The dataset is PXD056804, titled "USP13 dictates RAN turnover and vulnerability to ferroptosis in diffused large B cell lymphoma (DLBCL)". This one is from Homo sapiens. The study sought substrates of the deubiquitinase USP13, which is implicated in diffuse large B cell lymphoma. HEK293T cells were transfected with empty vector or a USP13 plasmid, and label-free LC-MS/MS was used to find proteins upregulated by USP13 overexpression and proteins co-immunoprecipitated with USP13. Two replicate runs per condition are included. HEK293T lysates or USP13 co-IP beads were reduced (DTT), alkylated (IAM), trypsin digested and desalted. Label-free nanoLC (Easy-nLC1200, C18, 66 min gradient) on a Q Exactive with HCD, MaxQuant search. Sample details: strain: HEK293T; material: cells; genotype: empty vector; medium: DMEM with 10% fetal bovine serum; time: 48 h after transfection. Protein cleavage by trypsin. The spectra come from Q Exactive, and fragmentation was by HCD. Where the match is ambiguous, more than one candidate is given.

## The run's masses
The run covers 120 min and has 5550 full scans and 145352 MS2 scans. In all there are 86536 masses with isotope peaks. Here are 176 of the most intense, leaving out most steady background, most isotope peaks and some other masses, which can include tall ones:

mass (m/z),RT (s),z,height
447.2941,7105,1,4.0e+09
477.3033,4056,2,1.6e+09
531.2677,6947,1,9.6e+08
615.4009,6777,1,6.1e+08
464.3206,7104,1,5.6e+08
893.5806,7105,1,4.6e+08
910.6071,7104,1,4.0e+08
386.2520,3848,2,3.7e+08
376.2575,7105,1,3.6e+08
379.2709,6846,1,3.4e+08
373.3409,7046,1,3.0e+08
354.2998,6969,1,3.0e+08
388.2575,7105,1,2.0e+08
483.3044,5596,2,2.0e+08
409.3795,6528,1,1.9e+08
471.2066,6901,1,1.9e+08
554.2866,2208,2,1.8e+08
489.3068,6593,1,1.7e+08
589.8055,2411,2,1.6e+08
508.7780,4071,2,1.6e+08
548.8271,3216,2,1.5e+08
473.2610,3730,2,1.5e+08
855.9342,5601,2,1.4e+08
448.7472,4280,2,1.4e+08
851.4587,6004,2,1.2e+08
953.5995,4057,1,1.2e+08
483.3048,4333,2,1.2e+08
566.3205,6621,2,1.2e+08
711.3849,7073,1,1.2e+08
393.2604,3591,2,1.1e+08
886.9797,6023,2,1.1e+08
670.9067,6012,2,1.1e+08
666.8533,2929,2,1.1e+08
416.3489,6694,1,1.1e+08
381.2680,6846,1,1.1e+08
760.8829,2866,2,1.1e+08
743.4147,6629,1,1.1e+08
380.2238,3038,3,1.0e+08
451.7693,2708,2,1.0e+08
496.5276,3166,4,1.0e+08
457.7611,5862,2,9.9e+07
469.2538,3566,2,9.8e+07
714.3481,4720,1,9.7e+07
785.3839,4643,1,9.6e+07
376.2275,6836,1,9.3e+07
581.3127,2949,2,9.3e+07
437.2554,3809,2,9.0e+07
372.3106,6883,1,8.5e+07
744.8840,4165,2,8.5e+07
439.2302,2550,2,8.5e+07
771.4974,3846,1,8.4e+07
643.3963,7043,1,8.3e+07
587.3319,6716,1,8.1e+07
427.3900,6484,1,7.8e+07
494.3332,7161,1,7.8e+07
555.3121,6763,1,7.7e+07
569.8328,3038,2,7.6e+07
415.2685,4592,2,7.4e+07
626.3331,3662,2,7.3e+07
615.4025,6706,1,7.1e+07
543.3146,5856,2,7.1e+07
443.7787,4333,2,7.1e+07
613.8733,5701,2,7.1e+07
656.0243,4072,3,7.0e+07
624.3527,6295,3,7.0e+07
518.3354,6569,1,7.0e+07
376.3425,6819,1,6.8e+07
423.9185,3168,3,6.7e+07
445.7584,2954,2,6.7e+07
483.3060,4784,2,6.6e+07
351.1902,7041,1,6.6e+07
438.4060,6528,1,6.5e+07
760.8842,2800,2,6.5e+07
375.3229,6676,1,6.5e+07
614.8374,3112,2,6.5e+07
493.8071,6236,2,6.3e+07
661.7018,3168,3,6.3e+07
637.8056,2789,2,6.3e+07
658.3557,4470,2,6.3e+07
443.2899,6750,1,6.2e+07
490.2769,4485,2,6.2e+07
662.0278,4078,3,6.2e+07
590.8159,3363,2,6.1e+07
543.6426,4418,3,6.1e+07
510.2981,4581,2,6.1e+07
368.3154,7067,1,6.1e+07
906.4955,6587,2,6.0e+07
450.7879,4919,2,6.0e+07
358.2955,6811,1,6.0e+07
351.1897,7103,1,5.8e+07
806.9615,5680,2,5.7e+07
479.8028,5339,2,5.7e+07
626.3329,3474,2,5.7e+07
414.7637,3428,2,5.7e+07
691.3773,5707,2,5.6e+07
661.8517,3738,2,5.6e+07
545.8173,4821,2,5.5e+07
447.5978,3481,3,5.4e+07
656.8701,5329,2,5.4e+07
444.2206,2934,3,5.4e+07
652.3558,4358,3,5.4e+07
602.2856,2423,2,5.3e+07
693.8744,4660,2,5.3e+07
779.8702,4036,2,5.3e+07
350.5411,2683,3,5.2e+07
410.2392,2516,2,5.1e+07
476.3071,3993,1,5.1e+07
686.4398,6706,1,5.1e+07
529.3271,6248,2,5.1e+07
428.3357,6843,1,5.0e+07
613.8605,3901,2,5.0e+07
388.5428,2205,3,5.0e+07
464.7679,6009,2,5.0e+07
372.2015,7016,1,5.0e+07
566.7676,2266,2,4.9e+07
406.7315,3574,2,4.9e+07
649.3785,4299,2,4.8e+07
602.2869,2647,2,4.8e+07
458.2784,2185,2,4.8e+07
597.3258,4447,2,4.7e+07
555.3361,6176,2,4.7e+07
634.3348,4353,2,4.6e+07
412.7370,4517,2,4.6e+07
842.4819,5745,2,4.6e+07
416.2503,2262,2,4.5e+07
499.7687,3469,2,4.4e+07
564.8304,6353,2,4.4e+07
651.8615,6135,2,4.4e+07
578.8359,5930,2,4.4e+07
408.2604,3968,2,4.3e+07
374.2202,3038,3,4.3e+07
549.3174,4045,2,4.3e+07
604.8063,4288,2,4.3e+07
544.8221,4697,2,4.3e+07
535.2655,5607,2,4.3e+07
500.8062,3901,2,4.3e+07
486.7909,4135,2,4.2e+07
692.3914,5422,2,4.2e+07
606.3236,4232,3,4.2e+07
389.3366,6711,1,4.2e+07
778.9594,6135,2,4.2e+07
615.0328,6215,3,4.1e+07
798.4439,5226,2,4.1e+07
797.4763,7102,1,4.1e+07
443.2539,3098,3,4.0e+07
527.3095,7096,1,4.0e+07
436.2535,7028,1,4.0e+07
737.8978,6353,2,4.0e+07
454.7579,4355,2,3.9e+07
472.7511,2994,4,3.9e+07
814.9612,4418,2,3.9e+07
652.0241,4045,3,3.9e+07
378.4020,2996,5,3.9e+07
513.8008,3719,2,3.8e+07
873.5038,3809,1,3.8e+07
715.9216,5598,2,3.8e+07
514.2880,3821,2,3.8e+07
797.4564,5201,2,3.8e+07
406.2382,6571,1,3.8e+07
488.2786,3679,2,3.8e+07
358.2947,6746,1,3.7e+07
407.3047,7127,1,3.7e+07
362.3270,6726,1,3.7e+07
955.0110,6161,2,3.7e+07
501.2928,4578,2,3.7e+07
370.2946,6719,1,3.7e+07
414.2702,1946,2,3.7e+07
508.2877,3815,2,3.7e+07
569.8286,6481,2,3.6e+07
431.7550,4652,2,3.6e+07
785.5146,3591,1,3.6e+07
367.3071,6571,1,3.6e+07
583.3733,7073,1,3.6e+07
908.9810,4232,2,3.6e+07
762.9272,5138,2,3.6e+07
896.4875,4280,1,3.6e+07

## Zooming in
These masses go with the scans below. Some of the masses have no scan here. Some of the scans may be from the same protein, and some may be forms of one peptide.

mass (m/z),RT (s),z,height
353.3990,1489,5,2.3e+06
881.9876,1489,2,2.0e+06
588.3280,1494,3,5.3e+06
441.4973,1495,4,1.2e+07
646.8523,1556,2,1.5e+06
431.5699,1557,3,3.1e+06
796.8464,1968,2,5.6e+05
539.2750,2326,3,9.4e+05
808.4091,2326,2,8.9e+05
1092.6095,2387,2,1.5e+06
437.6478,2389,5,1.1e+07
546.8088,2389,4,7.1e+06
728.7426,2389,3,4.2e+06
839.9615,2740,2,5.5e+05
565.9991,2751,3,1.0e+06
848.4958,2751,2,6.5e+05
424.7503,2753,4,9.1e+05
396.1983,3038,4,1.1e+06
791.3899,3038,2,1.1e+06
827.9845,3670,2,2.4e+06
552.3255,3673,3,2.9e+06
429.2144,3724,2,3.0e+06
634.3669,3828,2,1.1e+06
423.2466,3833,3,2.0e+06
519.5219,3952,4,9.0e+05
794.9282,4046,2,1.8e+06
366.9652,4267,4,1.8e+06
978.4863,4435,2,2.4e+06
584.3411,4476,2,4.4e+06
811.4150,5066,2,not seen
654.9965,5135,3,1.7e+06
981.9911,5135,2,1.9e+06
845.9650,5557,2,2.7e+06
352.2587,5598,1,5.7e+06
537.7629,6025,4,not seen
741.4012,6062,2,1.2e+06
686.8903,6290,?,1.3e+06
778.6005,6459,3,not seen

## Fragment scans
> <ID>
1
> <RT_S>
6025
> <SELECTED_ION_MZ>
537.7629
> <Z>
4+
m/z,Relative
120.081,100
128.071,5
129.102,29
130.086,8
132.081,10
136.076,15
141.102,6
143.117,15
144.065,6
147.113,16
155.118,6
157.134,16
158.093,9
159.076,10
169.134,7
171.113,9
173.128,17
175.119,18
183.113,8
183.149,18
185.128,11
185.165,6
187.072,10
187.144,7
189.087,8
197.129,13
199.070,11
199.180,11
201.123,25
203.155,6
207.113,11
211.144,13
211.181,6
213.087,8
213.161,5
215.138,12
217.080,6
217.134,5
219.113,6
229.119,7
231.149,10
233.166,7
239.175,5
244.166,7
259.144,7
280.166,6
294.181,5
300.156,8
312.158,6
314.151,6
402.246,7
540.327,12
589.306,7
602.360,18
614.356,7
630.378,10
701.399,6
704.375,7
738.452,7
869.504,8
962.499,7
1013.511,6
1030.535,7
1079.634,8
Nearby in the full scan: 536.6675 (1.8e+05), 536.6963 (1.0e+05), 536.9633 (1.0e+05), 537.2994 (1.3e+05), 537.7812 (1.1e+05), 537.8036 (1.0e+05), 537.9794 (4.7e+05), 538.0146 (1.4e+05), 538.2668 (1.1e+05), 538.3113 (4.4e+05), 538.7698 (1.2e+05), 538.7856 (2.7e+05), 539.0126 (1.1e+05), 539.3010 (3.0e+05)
Fragment ions:
| m/z | ion |
|---|---|
| 147.11 | y1 +K |
| 183.11 | y3^2 +FA |
| 589.31 | y5 +HS |
| 962.50 | y8 +EIM |
| 185.13 | b2 +AI |
| 129.10 | y1-H2O |
| 130.09 | y1-NH3 |
| 201.12 | y2-NH3 |
| 157.13 | a2 |
| 120.08 | imm. F |
ID: AIGTEPDSDVLSEIMHSFAK at M+1
Est. probability: 70%

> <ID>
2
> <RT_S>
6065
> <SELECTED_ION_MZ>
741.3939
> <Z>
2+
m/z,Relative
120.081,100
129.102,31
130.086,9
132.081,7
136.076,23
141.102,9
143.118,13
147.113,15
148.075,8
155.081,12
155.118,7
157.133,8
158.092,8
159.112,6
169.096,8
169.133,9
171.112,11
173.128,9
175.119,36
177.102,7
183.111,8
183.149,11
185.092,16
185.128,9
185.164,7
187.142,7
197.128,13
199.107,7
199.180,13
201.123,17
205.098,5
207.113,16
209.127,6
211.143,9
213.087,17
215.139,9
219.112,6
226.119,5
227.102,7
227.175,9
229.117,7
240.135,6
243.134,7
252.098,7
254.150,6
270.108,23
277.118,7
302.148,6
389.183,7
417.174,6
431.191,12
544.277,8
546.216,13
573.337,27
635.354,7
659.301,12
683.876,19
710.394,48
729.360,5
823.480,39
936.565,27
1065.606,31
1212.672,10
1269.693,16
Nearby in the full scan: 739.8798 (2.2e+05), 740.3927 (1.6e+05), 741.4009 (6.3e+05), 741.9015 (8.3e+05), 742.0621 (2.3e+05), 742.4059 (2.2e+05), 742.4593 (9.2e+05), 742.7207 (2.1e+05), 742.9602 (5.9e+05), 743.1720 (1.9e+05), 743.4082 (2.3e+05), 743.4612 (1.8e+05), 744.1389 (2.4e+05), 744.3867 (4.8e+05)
Fragment ions:
| m/z | ion |
|---|---|
| 175.12 | y1 +R |
| 573.34 | y5 |
| 710.39 | y6 +H |
| 823.48 | y7 +I |
| 936.57 | y8 +I |
| 1065.61 | y9 +E |
| 1212.67 | y10 +F |
| 1269.69 | y11 +G |
| 635.35 | y11^2 |
| 683.88 | y12^2 +P |
| 213.09 | b2 +N(deam)P |
| 270.11 | b3 +G |
| 417.17 | b4 +F |
| 546.22 | b5 +E |
| 659.30 | b6 +I |
| 158.09 | y1-NH3 |
| 252.10 | b3-H2O |
| 185.09 | a2 |
| 389.18 | a4 |
| 143.12 | internal GL-CO |
| 155.08 | internal PG |
| 171.11 | internal GL |
| 177.10 | internal GF-CO |
| 199.18 | internal II-CO |
| 201.12 | internal LD-CO |
| 205.10 | internal GF |
| 215.14 | internal EI-CO |
| 227.18 | internal II |
| 229.12 | internal LD |
| 243.13 | internal EI |
| 277.12 | internal FE |
| 302.15 | internal PGF |
| 431.19 | internal PGFE |
| 544.28 | internal PGFEI |
| 120.08 | imm. F |
ID: N(deam)PGFEIIHGLLDR
Est. probability: 99%

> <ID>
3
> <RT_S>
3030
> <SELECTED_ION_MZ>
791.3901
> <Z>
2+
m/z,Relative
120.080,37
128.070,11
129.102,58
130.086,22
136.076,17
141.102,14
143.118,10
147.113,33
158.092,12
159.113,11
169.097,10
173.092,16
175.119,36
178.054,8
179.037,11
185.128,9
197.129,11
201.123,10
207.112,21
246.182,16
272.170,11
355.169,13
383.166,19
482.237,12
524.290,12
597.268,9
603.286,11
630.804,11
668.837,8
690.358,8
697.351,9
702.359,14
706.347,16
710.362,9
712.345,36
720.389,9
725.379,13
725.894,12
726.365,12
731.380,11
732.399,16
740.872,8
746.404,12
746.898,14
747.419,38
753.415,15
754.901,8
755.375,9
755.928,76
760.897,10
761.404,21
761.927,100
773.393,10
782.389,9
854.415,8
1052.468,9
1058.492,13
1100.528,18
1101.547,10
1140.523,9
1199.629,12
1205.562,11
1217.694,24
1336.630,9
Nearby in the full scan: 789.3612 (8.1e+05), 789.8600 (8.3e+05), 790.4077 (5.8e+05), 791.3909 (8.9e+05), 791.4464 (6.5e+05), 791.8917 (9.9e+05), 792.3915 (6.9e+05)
Fragment ions:
| m/z | ion |
|---|---|
| 147.11 | y1 +K |
| 246.18 | y2 +V |
| 524.29 | y4 +FM |
| 710.36 | y6 +AD |
| 1100.53 | y9 +DKF |
| 1199.63 | y10 +V |
| 668.84 | y11^2 +H |
| 697.35 | y12^2 +G |
| 740.87 | y13^2 +S |
| 383.17 | b4 |
| 482.24 | b5 +V |
| 597.27 | b6 +D |
| 725.38 | b7 +K |
| 1058.49 | b10 +FAD |
| 1205.56 | b11 +F |
| 603.29 | b11^2 |
| 1336.63 | b12 +M |
| 129.10 | y1-H2O |
| 130.09 | y1-NH3 |
| 854.42 | b8-H2O |
| 355.17 | a4 |
| 782.39 | precursor-H2O^2 |
| 120.08 | imm. F |
| 1101.55 | y9+i |
ID: TSGHVDKFADFMVK
Est. probability: 99%

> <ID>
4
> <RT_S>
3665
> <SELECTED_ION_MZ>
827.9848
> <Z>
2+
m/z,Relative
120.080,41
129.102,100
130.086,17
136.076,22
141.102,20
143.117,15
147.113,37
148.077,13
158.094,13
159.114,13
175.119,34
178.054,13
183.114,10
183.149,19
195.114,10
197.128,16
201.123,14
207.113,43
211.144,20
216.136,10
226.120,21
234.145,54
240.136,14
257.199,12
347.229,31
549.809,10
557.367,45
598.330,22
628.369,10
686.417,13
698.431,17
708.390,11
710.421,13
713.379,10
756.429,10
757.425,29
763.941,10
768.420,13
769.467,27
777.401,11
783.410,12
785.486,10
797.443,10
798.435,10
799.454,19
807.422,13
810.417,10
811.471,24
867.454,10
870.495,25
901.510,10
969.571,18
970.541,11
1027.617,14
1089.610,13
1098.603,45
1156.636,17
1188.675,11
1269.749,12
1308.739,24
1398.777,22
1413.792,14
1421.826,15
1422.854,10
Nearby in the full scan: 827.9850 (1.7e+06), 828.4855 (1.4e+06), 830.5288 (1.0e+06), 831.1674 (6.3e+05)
Fragment ions:
| m/z | ion |
|---|---|
| 147.11 | y1 +K |
| 234.15 | y2 +S |
| 347.23 | y3 +I |
| 557.37 | y5 +PI |
| 686.42 | y6 +Q(deam) |
| 785.49 | y7 +V |
| 1027.62 | y9 +EI |
| 1156.64 | y10 +E |
| 1269.75 | y11 +L |
| 1398.78 | y12 +E |
| 763.94 | y13^2 +K |
| 257.20 | b2 +KK |
| 628.37 | b5 +ELE |
| 757.43 | b6 +E |
| 870.50 | b7 +I |
| 969.57 | b8 +V |
| 1098.60 | b9 +Q(deam) |
| 549.81 | b9^2 |
| 598.33 | b10^2 +P |
| 1308.74 | b11 +I |
| 1421.83 | b12 +I |
| 129.10 | y1-H2O |
| 130.09 | y1-NH3 |
| 216.14 | y2-H2O |
| 183.11 | internal IS-H2O |
| 183.15 | internal PI-CO |
| 201.12 | internal IS |
| 211.14 | internal PI |
ID: KKELEEIVQ(deam)PIISK
Est. probability: 99%

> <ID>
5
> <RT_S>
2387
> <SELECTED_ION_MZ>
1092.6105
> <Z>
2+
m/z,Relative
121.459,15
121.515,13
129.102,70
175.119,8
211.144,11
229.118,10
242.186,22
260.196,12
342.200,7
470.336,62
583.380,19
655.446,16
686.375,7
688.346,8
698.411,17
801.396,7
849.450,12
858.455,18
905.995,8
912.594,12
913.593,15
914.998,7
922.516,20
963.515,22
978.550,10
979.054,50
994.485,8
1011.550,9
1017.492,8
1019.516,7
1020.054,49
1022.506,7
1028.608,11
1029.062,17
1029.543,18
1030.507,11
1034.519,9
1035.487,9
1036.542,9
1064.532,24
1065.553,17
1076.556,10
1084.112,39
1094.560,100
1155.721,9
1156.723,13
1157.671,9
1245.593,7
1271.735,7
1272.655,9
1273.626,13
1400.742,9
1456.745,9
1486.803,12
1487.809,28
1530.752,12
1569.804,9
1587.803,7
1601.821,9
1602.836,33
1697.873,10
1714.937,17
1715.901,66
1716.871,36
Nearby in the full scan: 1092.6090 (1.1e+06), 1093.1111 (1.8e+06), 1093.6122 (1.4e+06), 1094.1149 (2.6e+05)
Fragment ions:
| m/z | ion |
|---|---|
| 260.20 | y2 +LK |
| 470.34 | y4 +PL |
| 655.45 | y6 +GK |
| 912.59 | y8 +KE |
| 1155.72 | y10 +KD |
| 1486.80 | y13 +SED |
| 1601.82 | y14 +D |
| 801.40 | y14^2 |
| 978.55 | y17^2 +IKL |
| 229.12 | b2 +LD |
| 342.20 | b3 +I |
| 583.38 | b5 +KL |
| 698.41 | b6 +D |
| 1029.54 | b9 +SED |
| 1272.66 | b11 +KD |
| 1400.74 | b12 +K |
| 1714.94 | b15 +EGK |
| 1019.52 | b18^2 +PLL |
| 129.10 | y1-H2O |
| 242.19 | y2-H2O |
| 1569.80 | b14-NH3 |
| 1697.87 | b15-NH3 |
| 849.45 | b15-NH3^2 |
| 1084.11 | precursor-NH3^2 |
ID: LDIKLDSEDKDKEGKPLLK
Est. probability: 99%

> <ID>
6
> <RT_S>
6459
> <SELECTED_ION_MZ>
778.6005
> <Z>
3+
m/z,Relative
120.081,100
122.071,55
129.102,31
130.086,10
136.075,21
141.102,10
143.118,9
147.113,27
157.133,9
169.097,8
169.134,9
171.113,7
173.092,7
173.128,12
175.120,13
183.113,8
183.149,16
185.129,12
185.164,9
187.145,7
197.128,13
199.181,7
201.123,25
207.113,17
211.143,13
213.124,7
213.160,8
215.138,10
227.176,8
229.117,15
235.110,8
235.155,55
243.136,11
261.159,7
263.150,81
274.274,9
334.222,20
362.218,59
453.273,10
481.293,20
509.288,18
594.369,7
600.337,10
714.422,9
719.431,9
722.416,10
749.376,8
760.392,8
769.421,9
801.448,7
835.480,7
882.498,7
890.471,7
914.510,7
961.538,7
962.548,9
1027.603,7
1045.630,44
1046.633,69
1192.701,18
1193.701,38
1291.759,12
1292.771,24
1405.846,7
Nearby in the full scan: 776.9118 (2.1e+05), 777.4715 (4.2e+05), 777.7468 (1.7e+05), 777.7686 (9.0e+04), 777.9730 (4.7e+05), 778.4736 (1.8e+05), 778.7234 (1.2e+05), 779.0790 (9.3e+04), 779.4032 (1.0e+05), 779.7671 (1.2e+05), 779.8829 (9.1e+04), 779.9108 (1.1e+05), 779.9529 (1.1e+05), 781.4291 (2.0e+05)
Fragment ions: -
ID: no reliable match

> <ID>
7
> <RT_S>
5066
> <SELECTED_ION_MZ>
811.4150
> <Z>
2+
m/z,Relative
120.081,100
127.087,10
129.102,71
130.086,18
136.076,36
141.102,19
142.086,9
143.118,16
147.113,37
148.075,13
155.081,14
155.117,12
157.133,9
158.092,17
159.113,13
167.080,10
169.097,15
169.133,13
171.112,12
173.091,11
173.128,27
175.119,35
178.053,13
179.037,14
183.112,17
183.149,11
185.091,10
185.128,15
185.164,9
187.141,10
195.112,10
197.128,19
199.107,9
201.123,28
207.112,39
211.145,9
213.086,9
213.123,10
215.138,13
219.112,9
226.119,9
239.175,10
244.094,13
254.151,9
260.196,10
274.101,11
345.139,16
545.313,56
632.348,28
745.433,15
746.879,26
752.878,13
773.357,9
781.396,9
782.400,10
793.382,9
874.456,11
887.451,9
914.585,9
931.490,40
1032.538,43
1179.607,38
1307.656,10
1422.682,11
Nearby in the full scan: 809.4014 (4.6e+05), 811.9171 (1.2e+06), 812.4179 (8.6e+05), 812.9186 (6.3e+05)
Fragment ions:
| m/z | ion |
|---|---|
| 147.11 | y1 +K |
| 260.20 | y2 +I |
| 545.31 | y5 +PGM |
| 632.35 | y6 +S |
| 745.43 | y7 +I |
| 931.49 | y9 +GE |
| 1032.54 | y10 +T |
| 1179.61 | y11 +F |
| 1307.66 | y13 +GA |
| 201.12 | b2 +VT |
| 129.10 | y1-H2O |
| 130.09 | y1-NH3 |
| 752.88 | y15-H2O^2 |
| 183.11 | b2-H2O |
| 173.13 | a2 |
| 127.09 | internal PG-CO |
| 155.08 | internal PG |
| 167.08 | internal SP-H2O |
| 185.09 | internal SP |
| 219.11 | internal AF |
| 120.08 | imm. F |
ID: VTNGAFTGEISPGMIK
Est. probability: 99%

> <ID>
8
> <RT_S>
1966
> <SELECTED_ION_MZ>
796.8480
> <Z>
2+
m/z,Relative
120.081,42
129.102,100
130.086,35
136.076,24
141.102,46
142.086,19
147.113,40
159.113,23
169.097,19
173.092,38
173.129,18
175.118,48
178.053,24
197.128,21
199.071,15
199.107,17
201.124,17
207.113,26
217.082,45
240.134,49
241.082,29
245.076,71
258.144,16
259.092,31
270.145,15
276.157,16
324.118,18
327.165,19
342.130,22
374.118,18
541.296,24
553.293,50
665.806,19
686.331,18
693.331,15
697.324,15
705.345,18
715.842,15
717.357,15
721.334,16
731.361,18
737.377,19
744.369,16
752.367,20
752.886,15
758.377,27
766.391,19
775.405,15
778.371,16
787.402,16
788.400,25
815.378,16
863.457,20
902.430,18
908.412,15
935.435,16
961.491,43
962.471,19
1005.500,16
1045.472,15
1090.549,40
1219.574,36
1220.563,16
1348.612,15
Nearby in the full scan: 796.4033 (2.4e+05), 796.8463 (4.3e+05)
Fragment ions:
| m/z | ion |
|---|---|
| 147.11 | y1 +K |
| 276.16 | y2 +E |
| 775.41 | y6 |
| 961.49 | y8 +GE |
| 1090.55 | y9 +E |
| 1219.57 | y10 +E |
| 1348.61 | y11 +E |
| 245.08 | b2 +DE |
| 374.12 | b3 +E |
| 129.10 | y1-H2O |
| 130.09 | y1-NH3 |
| 258.14 | y2-H2O |
| 758.38 | y6-NH3 |
| 665.81 | y11-H2O^2 |
| 217.08 | a2 |
| 1220.56 | y10+i |
ID: DEEEEGEEKLEEK
Est. probability: 99%

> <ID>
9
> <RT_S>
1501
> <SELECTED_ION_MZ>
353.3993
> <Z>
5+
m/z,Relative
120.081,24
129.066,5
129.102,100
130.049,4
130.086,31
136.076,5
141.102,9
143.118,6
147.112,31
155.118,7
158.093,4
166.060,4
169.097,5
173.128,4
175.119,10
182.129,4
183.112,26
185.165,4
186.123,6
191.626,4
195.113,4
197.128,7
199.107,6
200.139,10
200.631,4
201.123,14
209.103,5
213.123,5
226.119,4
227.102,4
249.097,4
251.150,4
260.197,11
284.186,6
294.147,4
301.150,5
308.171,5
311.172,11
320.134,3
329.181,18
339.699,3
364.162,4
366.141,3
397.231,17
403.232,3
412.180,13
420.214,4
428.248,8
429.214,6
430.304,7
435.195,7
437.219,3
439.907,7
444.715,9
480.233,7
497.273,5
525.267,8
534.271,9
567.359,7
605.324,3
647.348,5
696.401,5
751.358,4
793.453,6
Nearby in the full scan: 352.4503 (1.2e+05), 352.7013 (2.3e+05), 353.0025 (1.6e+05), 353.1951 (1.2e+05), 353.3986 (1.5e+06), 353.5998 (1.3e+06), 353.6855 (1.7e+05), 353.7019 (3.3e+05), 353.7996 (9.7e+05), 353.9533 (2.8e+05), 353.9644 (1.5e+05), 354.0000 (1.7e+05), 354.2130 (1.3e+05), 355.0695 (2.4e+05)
Fragment ions:
| m/z | ion |
|---|---|
| 147.11 | y1 +K |
| 260.20 | y2 +L |
| 430.30 | y4 +AV |
| 567.36 | y5 +H |
| 284.19 | y5^2 |
| 696.40 | y6 +E |
| 793.45 | y7 +P |
| 397.23 | y7^2 |
| 200.14 | b2 +KA |
| 329.18 | b3 +E |
| 428.25 | b4 +V |
| 429.21 | b8^2 |
| 129.10 | y1-H2O |
| 130.09 | y1-NH3 |
| 339.70 | y6-H2O^2 |
| 182.13 | b2-H2O |
| 183.11 | b2-NH3 |
| 311.17 | b3-H2O |
| 420.21 | b8-H2O^2 |
| 301.15 | internal GKD |
| 308.17 | internal HAV |
| 364.16 | internal PEH |
| 435.20 | internal PEHA |
| 437.22 | internal EHAV |
| 534.27 | internal PEHAV |
| 647.35 | internal PEHAVL |
ID: KAEVEGKDLPEHAVLK
Est. probability: 99%

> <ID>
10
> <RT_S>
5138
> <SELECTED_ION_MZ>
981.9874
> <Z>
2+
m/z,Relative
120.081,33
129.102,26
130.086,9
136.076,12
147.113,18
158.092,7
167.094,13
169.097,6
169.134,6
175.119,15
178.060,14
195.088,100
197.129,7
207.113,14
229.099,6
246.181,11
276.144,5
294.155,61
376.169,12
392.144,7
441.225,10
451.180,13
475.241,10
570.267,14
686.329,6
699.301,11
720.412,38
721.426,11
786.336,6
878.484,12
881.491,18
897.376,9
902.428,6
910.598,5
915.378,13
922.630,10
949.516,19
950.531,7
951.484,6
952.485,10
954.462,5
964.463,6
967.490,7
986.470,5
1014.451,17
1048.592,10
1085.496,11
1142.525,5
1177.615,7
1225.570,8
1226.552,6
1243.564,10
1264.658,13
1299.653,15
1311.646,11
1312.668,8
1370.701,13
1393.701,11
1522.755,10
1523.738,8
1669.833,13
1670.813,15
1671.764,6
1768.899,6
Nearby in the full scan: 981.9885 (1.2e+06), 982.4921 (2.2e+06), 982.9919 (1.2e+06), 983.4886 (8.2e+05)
Fragment ions:
| m/z | ion |
|---|---|
| 147.11 | y1 +K |
| 246.18 | y2 +V |
| 720.41 | y6 |
| 878.48 | y8 +GT |
| 949.52 | y9 +A |
| 1048.59 | y10 +V |
| 1177.62 | y11 +Q(deam) |
| 1264.66 | y12 +S |
| 1393.70 | y13 +E |
| 1522.76 | y14 +E |
| 1669.83 | y15 +F |
| 1768.90 | y16 +V |
| 195.09 | b2 +GH |
| 294.16 | b3 +V |
| 441.23 | b4 +F |
| 570.27 | b5 +E |
| 699.30 | b6 +E |
| 786.34 | b7 +S |
| 915.38 | b8 +Q(deam) |
| 1014.45 | b9 +V |
| 1085.50 | b10 +A |
| 1142.53 | b11 +G |
| 1243.56 | b12 +T |
| 129.10 | y1-H2O |
| 130.09 | y1-NH3 |
| 276.14 | b3-H2O |
| 897.38 | b8-H2O |
| 1225.57 | b12-H2O |
| 1226.55 | b12-NH3 |
| 167.09 | a2 |
| 986.47 | a9 |
| 229.10 | internal PM |
| 376.17 | internal PMF |
| 475.24 | internal PMFV |
| 120.08 | imm. F |
| 721.43 | y6+i |
| 950.53 | y9+i |
| 1523.74 | y14+i |
| 1670.81 | y15+i |
ID: GHVFEESQ(deam)VAGTPMFVVK
Est. probability: 99%

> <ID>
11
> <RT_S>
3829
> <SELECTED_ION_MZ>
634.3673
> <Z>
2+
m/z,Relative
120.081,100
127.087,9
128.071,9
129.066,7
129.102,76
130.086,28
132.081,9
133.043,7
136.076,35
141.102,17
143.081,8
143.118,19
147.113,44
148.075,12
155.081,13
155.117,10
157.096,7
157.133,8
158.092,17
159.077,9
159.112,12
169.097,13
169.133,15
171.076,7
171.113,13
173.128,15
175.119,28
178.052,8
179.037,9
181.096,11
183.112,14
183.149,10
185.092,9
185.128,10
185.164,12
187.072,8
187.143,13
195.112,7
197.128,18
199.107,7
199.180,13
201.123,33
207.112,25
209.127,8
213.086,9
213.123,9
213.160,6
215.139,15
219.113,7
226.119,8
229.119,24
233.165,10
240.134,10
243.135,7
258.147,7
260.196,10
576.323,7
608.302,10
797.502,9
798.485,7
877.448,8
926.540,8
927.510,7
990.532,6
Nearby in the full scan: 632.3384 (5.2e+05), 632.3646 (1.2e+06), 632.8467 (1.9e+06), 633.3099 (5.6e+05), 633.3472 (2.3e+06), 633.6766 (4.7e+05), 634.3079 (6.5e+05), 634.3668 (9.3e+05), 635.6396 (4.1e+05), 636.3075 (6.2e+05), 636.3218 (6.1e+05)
Fragment ions:
| m/z | ion |
|---|---|
| 147.11 | y1 +K |
| 260.20 | y2 +I |
| 797.50 | y7 |
| 926.54 | y8 +E |
| 229.12 | b2 +VQ(deam) |
| 608.30 | b5 +IEH |
| 129.10 | y1-H2O |
| 130.09 | y1-NH3 |
| 576.32 | y10-NH3^2 |
| 877.45 | b8-H2O |
| 990.53 | b9-H2O |
| 201.12 | a2 |
ID: VQ(deam)IEHISSLIK
Est. probability: 99%

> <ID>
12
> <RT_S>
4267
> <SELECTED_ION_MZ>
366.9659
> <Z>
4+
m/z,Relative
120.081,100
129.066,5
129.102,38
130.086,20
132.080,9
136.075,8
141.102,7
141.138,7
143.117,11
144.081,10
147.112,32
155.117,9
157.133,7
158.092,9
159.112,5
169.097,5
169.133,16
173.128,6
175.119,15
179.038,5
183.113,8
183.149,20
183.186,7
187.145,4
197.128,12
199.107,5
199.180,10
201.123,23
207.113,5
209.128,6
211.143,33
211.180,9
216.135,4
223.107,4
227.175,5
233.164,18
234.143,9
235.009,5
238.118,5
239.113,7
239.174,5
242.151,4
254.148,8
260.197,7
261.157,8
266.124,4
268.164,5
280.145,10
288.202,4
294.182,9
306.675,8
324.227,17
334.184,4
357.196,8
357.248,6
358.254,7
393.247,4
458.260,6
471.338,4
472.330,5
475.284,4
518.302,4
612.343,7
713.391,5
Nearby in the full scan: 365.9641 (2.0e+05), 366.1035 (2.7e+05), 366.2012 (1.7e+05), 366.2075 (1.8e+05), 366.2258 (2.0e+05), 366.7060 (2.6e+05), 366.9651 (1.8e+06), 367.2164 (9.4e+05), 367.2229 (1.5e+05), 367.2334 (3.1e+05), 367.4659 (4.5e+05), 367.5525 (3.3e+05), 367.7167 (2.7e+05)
Fragment ions:
| m/z | ion |
|---|---|
| 147.11 | y1 +K |
| 234.14 | y2 +S |
| 475.28 | y4 +QI |
| 612.34 | y5 +H |
| 306.68 | y5^2 |
| 713.39 | y6 +T |
| 357.20 | y6^2 |
| 211.14 | b2 +IP |
| 324.23 | b3 +L |
| 129.10 | y1-H2O |
| 130.09 | y1-NH3 |
| 216.14 | y2-H2O |
| 458.26 | y4-NH3 |
| 183.15 | a2 |
ID: IPLLSDLTHQISK
Est. probability: 99%

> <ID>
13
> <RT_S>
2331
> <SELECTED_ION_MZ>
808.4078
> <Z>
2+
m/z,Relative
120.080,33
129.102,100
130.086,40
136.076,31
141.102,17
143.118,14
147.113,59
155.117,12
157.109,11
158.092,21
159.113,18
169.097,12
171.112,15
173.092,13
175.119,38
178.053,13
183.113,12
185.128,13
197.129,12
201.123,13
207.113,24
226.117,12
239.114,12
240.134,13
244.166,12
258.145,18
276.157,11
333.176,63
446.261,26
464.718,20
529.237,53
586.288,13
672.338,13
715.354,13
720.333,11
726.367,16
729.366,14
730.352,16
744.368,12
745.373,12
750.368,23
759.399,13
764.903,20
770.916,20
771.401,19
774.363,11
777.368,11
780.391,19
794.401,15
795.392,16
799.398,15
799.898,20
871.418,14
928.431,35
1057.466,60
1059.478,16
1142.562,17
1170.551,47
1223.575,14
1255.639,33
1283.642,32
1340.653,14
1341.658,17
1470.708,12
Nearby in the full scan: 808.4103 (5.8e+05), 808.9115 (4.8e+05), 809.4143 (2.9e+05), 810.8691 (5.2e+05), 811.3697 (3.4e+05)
Fragment ions:
| m/z | ion |
|---|---|
| 147.11 | y1 +K |
| 276.16 | y2 +Q(deam) |
| 333.18 | y3 +G |
| 446.26 | y4 +I |
| 1223.58 | y11 |
| 730.35 | y13^2 +HV |
| 726.37 | b6 |
| 928.43 | b8 +SD |
| 464.72 | b8^2 |
| 1057.47 | b9 +E |
| 529.24 | b9^2 |
| 1170.55 | b10 +L |
| 1283.64 | b11 +I |
| 1340.65 | b12 +G |
| 129.10 | y1-H2O |
| 130.09 | y1-NH3 |
| 258.15 | y2-H2O |
| 1059.48 | y10-NH3 |
| 795.39 | b7-H2O |
| 1142.56 | a10 |
| 1255.64 | a11 |
| 799.40 | precursor-H2O^2 |
| 799.90 | precursor-NH3^2 |
| 143.12 | internal IG-CO |
| 171.11 | internal IG |
| 120.08 | imm. F |
| 1341.66 | b12+i |
ID: RHVFGESDELIGQ(deam)K
Est. probability: 99%

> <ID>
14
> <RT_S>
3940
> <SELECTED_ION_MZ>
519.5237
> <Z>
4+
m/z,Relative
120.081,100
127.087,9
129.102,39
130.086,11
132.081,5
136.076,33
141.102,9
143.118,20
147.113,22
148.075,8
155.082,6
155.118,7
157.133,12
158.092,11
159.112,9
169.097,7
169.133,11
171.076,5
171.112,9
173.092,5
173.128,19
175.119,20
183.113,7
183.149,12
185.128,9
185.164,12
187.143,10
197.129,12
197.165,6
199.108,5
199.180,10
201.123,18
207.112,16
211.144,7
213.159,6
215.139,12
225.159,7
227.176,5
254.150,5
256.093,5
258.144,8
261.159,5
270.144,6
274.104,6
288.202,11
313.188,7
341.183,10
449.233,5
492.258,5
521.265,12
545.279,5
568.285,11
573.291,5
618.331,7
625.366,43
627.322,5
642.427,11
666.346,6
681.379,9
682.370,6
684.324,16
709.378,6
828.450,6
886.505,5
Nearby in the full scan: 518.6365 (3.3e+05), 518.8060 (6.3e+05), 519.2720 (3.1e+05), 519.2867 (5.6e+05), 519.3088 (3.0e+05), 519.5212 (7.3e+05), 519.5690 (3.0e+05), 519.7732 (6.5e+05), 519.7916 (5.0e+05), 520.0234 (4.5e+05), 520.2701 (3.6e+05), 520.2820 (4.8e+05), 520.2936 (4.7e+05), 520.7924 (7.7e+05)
Fragment ions:
| m/z | ion |
|---|---|
| 175.12 | y1 +R |
| 288.20 | y2 +L |
| 185.13 | b2 +AL |
| 313.19 | b3 +Q |
| 625.37 | b7 |
| 158.09 | y1-NH3 |
| 157.13 | a2 |
| 258.14 | internal VAS |
| 120.08 | imm. F |
ID: ALQAAVASEQPGLFSEWLR at M+2
Est. probability: 40%
Not ruled out: PGSSPITKHGLSSGSSSTKMK at M+1, probability 15%; ALQAAVASEQ(deam)PGLFSEWLR at M+1, probability 15%

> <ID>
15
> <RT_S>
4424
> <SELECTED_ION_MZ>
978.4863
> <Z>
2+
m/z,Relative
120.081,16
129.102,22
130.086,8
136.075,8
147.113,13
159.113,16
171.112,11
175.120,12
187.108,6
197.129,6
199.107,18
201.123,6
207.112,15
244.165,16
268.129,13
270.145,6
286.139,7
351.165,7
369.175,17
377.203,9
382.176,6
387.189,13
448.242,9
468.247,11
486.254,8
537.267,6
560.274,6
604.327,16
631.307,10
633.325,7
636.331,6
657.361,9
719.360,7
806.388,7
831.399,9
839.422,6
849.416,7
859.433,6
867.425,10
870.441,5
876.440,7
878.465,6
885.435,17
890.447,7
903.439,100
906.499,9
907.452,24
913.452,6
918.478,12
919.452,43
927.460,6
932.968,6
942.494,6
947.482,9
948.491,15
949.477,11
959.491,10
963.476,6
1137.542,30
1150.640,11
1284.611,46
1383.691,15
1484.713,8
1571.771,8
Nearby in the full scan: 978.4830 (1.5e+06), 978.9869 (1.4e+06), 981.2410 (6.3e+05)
Fragment ions:
| m/z | ion |
|---|---|
| 448.24 | y4 |
| 1137.54 | y11 |
| 1284.61 | y12 +F |
| 1383.69 | y13 +V |
| 1484.71 | y14 +T |
| 1571.77 | y15 +S |
| 885.44 | y17^2 +PT |
| 187.11 | b2 +SV |
| 201.12 | y2-NH3 |
| 657.36 | y7-H2O |
| 560.27 | y11-H2O^2 |
| 876.44 | y17-H2O^2 |
| 159.11 | a2 |
| 268.13 | internal PTS-H2O |
| 286.14 | internal PTS |
| 387.19 | internal PTST |
| 486.25 | internal PTSTV |
| 633.33 | internal PTSTVF |
| 120.08 | imm. F |
| 136.08 | imm. Y |
ID: SVPTSTVFYPSDGVATEKA
Est. probability: 90%

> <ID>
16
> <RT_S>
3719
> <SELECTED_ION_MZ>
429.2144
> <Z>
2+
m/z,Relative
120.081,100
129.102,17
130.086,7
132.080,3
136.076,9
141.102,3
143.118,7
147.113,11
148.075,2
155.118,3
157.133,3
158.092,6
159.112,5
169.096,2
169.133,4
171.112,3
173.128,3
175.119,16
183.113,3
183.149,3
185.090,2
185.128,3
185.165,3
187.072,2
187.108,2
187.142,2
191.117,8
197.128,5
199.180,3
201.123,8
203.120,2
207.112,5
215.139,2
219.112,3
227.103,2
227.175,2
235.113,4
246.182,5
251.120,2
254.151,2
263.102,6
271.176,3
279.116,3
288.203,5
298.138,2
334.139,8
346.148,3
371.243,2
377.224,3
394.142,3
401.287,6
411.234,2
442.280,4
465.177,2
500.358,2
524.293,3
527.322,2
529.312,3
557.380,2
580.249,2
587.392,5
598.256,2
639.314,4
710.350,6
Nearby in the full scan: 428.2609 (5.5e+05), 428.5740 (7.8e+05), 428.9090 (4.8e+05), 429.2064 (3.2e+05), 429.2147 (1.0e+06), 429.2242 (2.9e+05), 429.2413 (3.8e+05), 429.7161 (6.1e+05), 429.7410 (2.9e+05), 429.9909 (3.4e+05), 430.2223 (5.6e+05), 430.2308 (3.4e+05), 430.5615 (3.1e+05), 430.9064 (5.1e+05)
Against scan 3, the neutral mass is about 724.35 Da lighter. Shared peaks include that scan's y1, y2, y4 and y6. Moved by the same mass: scan 3's b10 to 334.14 (b3 here).
Fragment ions:
| m/z | ion |
|---|---|
| 147.11 | y1 +K |
| 246.18 | y2 +V |
| 377.22 | y3 +M |
| 524.29 | y4 +F |
| 639.31 | y5 +D |
| 710.35 | y6 +A |
| 219.11 | b2 +FA |
| 334.14 | b3 +D |
| 129.10 | y1-H2O |
| 130.09 | y1-NH3 |
| 191.12 | a2 |
| 187.07 | internal AD |
| 251.12 | internal FM-CO |
| 263.10 | internal DF |
| 279.12 | internal FM |
| 394.14 | internal DFM |
| 465.18 | internal ADFM |
| 120.08 | imm. F |
ID: FADFMVK
Est. probability: 99%

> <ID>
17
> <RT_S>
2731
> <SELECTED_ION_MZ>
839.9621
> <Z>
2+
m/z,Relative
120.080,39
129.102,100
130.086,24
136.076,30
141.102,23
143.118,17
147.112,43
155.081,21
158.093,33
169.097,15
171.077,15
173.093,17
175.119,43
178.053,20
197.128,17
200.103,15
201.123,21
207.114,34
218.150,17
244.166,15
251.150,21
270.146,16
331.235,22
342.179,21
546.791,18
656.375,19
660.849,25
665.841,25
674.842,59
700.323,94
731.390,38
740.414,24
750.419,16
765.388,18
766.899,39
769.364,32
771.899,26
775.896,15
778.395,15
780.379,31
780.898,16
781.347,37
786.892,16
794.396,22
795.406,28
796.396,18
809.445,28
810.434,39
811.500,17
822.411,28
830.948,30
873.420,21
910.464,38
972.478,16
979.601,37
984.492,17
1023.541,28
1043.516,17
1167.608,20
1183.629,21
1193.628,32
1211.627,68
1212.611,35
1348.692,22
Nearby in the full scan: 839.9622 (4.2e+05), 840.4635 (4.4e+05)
Fragment ions:
| m/z | ion |
|---|---|
| 147.11 | y1 +K |
| 218.15 | y2 +A |
| 331.24 | y3 +L |
| 656.38 | y6 +STH |
| 979.60 | y9 +PII |
| 700.32 | b6 |
| 910.46 | b8 +PI |
| 1023.54 | b9 +I |
| 1211.63 | b11 +ST |
| 1348.69 | b12 +H |
| 674.84 | b12^2 |
| 731.39 | b13^2 +L |
| 766.90 | b14^2 +A |
| 129.10 | y1-H2O |
| 130.09 | y1-NH3 |
| 201.12 | y2-NH3 |
| 546.79 | b10-H2O^2 |
| 1193.63 | b11-H2O |
| 665.84 | b12-H2O^2 |
| 173.09 | a2 |
| 1183.63 | a11 |
| 830.95 | precursor-H2O^2 |
| 251.15 | internal HL |
| 1212.61 | b11+i |
ID: AELRDDPIISTHLAK
Est. probability: 99%

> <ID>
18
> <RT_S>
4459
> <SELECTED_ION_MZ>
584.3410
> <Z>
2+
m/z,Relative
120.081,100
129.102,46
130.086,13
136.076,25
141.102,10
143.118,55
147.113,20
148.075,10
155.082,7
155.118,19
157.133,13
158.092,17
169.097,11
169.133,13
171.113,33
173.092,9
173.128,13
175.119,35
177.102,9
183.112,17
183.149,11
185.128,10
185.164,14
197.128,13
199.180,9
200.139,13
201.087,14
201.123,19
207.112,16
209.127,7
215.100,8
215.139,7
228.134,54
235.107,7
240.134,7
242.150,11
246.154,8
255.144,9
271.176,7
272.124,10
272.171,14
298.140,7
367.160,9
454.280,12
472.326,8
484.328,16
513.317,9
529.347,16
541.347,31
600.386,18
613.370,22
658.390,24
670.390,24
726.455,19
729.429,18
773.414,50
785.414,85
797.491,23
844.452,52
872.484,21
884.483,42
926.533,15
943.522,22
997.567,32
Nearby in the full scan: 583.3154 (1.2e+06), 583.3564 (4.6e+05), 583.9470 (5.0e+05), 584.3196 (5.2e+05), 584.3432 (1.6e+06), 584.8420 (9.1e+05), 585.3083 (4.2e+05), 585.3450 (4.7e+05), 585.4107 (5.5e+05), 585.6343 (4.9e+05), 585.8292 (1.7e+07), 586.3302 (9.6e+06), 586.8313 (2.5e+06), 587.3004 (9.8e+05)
Fragment ions:
| m/z | ion |
|---|---|
| 175.12 | y1 +R |
| 272.17 | y2 +P |
| 484.33 | y4 +VI |
| 613.37 | y5 +E |
| 726.46 | y6 +L |
| 797.49 | y7 +A |
| 926.53 | y8 +Q(deam) |
| 997.57 | y9 +A |
| 171.11 | b2 +AV |
| 242.15 | b3 +A |
| 158.09 | y1-NH3 |
| 255.14 | y2-NH3 |
| 143.12 | a2 |
| 272.12 | internal AQ(deam)A |
ID: AVAQ(deam)ALEVIPR
Est. probability: 99%

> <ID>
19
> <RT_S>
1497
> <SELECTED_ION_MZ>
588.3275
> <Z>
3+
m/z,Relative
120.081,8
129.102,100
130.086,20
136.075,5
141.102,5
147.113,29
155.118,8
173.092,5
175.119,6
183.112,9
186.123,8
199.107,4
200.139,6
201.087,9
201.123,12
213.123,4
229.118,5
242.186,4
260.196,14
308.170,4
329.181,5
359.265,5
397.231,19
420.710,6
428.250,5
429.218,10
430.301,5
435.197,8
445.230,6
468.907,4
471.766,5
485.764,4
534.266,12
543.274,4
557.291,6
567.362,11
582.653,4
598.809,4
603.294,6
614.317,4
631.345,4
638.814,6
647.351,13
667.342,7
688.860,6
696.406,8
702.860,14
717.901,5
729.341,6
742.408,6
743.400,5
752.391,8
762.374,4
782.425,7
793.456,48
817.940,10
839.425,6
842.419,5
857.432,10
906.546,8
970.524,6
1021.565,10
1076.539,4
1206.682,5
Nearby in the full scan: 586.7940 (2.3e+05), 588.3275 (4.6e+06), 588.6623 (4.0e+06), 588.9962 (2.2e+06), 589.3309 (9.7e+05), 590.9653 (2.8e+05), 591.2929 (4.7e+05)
Same neutral mass as scan 9, at another charge and at about the same time. The peaks in common include scan 9's b8^2, y1, y2, y4, y5, y6, y7 and y7^2.
Fragment ions:
| m/z | ion |
|---|---|
| 147.11 | y1 +K |
| 260.20 | y2 +L |
| 359.27 | y3 +V |
| 430.30 | y4 +A |
| 567.36 | y5 +H |
| 696.41 | y6 +E |
| 793.46 | y7 +P |
| 397.23 | y7^2 |
| 906.55 | y8 +L |
| 1021.57 | y9 +D |
| 1206.68 | y11 +GK |
| 717.90 | y13^2 +VE |
| 782.43 | y14^2 +E |
| 817.94 | y15^2 +A |
| 200.14 | b2 +KA |
| 329.18 | b3 +E |
| 428.25 | b4 +V |
| 557.29 | b5 +E |
| 614.32 | b6 +G |
| 742.41 | b7 +K |
| 857.43 | b8 +D |
| 429.22 | b8^2 |
| 970.52 | b9 +L |
| 485.76 | b9^2 |
| 598.81 | b11^2 +PE |
| 667.34 | b12^2 +H |
| 702.86 | b13^2 +A |
| 752.39 | b14^2 +V |
| 129.10 | y1-H2O |
| 130.09 | y1-NH3 |
| 242.19 | y2-H2O |
| 183.11 | b2-NH3 |
| 839.43 | b8-H2O |
| 420.71 | b8-NH3^2 |
| 582.65 | precursor-NH3^3 |
| 173.09 | internal AE-CO |
| 186.12 | internal GK |
| 201.09 | internal AE |
| 201.12 | internal EV-CO |
| 229.12 | internal EV |
| 308.17 | internal HAV |
| 435.20 | internal PEHA |
| 534.27 | internal PEHAV |
| 647.35 | internal PEHAVL |
| 743.40 | b7+i |
ID: KAEVEGKDLPEHAVLK
Est. probability: 99%

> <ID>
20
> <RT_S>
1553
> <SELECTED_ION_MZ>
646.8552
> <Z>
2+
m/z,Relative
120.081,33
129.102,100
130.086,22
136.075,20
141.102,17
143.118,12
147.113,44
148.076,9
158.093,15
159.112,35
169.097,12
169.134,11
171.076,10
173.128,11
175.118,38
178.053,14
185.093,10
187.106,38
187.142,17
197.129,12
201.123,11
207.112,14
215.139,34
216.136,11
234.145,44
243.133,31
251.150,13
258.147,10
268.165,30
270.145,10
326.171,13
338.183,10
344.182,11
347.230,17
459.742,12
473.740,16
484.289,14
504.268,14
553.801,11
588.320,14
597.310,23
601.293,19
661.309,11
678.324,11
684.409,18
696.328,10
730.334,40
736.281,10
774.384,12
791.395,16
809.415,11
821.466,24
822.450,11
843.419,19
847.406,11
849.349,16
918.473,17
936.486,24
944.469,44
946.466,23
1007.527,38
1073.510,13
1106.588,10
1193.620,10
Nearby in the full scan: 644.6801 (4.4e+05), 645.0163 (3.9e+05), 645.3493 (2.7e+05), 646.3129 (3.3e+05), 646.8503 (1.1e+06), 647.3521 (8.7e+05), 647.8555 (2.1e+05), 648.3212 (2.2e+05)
Fragment ions:
| m/z | ion |
|---|---|
| 147.11 | y1 +K |
| 234.15 | y2 +S |
| 347.23 | y3 +L |
| 484.29 | y4 +H |
| 684.41 | y6 +SL |
| 821.47 | y7 +H |
| 936.49 | y8 +D |
| 1007.53 | y9 +A |
| 504.27 | y9^2 |
| 1106.59 | y10 +V |
| 553.80 | y10^2 |
| 1193.62 | y11 +S |
| 597.31 | y11^2 |
| 187.11 | b2 +VS |
| 696.33 | b7 |
| 809.42 | b8 +L |
| 946.47 | b9 +H |
| 473.74 | b9^2 |
| 129.10 | y1-H2O |
| 130.09 | y1-NH3 |
| 216.14 | y2-H2O |
| 918.47 | y8-H2O |
| 459.74 | y8-H2O^2 |
| 588.32 | y11-H2O^2 |
| 169.10 | b2-H2O |
| 268.17 | b3-H2O |
| 678.32 | b7-H2O |
| 791.40 | b8-H2O |
| 159.11 | a2 |
| 173.13 | internal SL-CO |
| 201.12 | internal SL |
| 251.15 | internal LH |
| 258.15 | internal SVA |
| 338.18 | internal HSL |
ID: VSVADHSLHLSK
Est. probability: 99%

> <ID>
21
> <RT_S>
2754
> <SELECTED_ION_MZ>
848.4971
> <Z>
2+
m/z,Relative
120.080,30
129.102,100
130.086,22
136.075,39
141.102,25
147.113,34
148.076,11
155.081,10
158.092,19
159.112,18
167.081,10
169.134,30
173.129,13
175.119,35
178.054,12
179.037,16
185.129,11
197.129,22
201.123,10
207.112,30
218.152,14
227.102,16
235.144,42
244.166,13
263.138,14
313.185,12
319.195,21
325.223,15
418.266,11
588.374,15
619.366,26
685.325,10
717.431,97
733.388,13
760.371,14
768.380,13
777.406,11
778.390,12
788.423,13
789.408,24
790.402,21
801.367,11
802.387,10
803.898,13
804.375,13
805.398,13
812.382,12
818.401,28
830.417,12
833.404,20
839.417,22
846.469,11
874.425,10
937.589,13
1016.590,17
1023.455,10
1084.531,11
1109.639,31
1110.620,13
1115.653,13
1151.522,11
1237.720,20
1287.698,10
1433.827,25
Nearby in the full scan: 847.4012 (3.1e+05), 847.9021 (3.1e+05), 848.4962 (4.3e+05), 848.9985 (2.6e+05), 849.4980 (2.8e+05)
Fragment ions:
| m/z | ion |
|---|---|
| 147.11 | y1 +K |
| 218.15 | y2 +A |
| 319.20 | y3 +T |
| 418.27 | y4 +V |
| 588.37 | y6 +GI |
| 937.59 | y9 +HVI |
| 1109.64 | y11 +GD |
| 1237.72 | y12 +K |
| 619.37 | y12^2 |
| 1433.83 | y14 +PV |
| 717.43 | y14^2 |
| 263.14 | b2 +YV |
| 129.10 | y1-H2O |
| 130.09 | y1-NH3 |
| 201.12 | y2-NH3 |
| 235.14 | a2 |
| 325.22 | internal PVK |
| 136.08 | imm. Y |
ID: YVPVKGDHVIGIVTAK
Est. probability: 99%

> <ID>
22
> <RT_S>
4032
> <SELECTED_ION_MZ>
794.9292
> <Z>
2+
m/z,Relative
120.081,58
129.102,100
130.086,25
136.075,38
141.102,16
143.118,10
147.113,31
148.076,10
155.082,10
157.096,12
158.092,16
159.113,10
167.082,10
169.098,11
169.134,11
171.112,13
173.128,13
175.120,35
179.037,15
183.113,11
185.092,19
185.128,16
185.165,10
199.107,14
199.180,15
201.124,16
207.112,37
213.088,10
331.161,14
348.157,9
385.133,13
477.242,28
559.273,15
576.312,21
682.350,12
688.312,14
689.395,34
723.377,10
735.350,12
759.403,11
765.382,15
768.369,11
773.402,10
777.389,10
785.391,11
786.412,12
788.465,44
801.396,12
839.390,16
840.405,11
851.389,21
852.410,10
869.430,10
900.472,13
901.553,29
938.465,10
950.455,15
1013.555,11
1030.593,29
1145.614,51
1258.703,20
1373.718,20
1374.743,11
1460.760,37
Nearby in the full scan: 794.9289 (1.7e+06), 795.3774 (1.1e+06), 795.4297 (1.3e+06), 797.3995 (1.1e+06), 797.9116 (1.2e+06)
Fragment ions:
| m/z | ion |
|---|---|
| 175.12 | y1 +R |
| 477.24 | y5 |
| 576.31 | y6 +V |
| 689.40 | y7 +L |
| 788.47 | y8 +V |
| 901.55 | y9 +I |
| 1030.59 | y10 +E |
| 1145.61 | y11 +D |
| 1258.70 | y12 +I |
| 1373.72 | y13 +D |
| 1460.76 | y14 +S |
| 331.16 | b3 +KSD |
| 559.27 | b5 +ID |
| 688.31 | b6 +E |
| 801.40 | b7 +I |
| 900.47 | b8 +V |
| 1013.56 | b9 +L |
| 158.09 | y1-NH3 |
| 199.11 | b2-NH3 |
| 773.40 | a7 |
| 786.41 | precursor-NH3^2 |
| 1374.74 | y13+i |
ID: KSDIDEIVLVGGSTR
Est. probability: 99%

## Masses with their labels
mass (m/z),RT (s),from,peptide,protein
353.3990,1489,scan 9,KAEVEGKDLPEHAVLK,HNRNPU
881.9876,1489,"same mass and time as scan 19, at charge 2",KAEVEGKDLPEHAVLK,HNRNPU
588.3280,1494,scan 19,KAEVEGKDLPEHAVLK,HNRNPU
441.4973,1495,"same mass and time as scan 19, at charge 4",KAEVEGKDLPEHAVLK,HNRNPU
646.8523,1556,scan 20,VSVADHSLHLSK,PRDX4
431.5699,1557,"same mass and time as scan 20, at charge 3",VSVADHSLHLSK,PRDX4
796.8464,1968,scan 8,DEEEEGEEKLEEK,CANX
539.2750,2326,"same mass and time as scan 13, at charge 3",RHVFGESDELIGQ(deam)K,TPI1
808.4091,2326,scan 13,RHVFGESDELIGQ(deam)K,TPI1
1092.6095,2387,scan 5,LDIKLDSEDKDKEGKPLLK,EEF2
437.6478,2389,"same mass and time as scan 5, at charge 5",LDIKLDSEDKDKEGKPLLK,EEF2
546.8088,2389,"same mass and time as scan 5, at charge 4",LDIKLDSEDKDKEGKPLLK,EEF2
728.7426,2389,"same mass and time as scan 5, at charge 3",LDIKLDSEDKDKEGKPLLK,EEF2
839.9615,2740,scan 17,AELRDDPIISTHLAK,PSMD11
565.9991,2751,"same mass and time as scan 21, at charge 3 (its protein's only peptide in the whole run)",YVPVKGDHVIGIVTAK,EXOSC3 (rests on one peptide)
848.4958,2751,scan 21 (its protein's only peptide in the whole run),YVPVKGDHVIGIVTAK,EXOSC3 (rests on one peptide)
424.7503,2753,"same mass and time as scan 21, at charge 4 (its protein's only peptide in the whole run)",YVPVKGDHVIGIVTAK,EXOSC3 (rests on one peptide)
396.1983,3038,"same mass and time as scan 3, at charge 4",TSGHVDKFADFMVK,GARS1
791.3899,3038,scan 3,TSGHVDKFADFMVK,GARS1
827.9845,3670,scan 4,KKELEEIVQ(deam)PIISK,HSPA5
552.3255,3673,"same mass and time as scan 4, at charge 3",KKELEEIVQ(deam)PIISK,HSPA5
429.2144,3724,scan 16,FADFMVK,GARS1
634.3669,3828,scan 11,VQ(deam)IEHISSLIK,PSMD11
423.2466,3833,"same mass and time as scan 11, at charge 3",VQ(deam)IEHISSLIK,PSMD11
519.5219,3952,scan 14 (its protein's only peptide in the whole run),ALQAAVASEQPGLFSEWLR at M+2 (only a guess),"TTN, if the peptide is right (rests on one peptide)"
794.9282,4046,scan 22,KSDIDEIVLVGGSTR,HSPA5
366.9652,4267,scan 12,IPLLSDLTHQISK,PRDX4
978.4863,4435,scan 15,SVPTSTVFYPSDGVATEKA,TKT
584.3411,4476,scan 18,AVAQ(deam)ALEVIPR,CCT3
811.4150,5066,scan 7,VTNGAFTGEISPGMIK,TPI1
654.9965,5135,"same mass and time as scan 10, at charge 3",GHVFEESQ(deam)VAGTPMFVVK,EEF2
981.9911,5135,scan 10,GHVFEESQ(deam)VAGTPMFVVK,EEF2
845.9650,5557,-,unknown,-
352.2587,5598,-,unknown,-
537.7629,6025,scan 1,AIGTEPDSDVLSEIMHSFAK at M+1 (uncertain),"IPO5, if the peptide is right"
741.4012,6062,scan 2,N(deam)PGFEIIHGLLDR,FARSB
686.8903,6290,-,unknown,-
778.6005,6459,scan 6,unknown,-

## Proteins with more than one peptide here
- Scans 3 and 16: 2 peptides of Glycine--tRNA ligase (GARS1, P41250). These scans cover residues 191-204 of its 739 residues.
- Scans 4 and 22: 2 peptides of Endoplasmic reticulum chaperone BiP (HSPA5, P11021). These scans cover residues 353-367 and 620-633 of its 654 residues.
- Scans 5 and 10: 2 peptides of Elongation factor 2 (EEF2, P13639). These scans cover residues 319-337 and 768-785 of its 858 residues.
- Scans 7 and 13: 2 peptides of Triosephosphate isomerase (TPI1, P60174). These scans cover residues 70-85 and 100-113 of its 249 residues.
- Scans 11 and 17: 2 peptides of 26S proteasome non-ATPase regulatory subunit 11 (PSMD11, O00231). These scans cover residues 311-325 and 345-355 of its 422 residues.
- Scans 12 and 20: 2 peptides of Peroxiredoxin-4 (PRDX4, Q13162). These scans cover residues 67-78 and 174-186 of its 271 residues.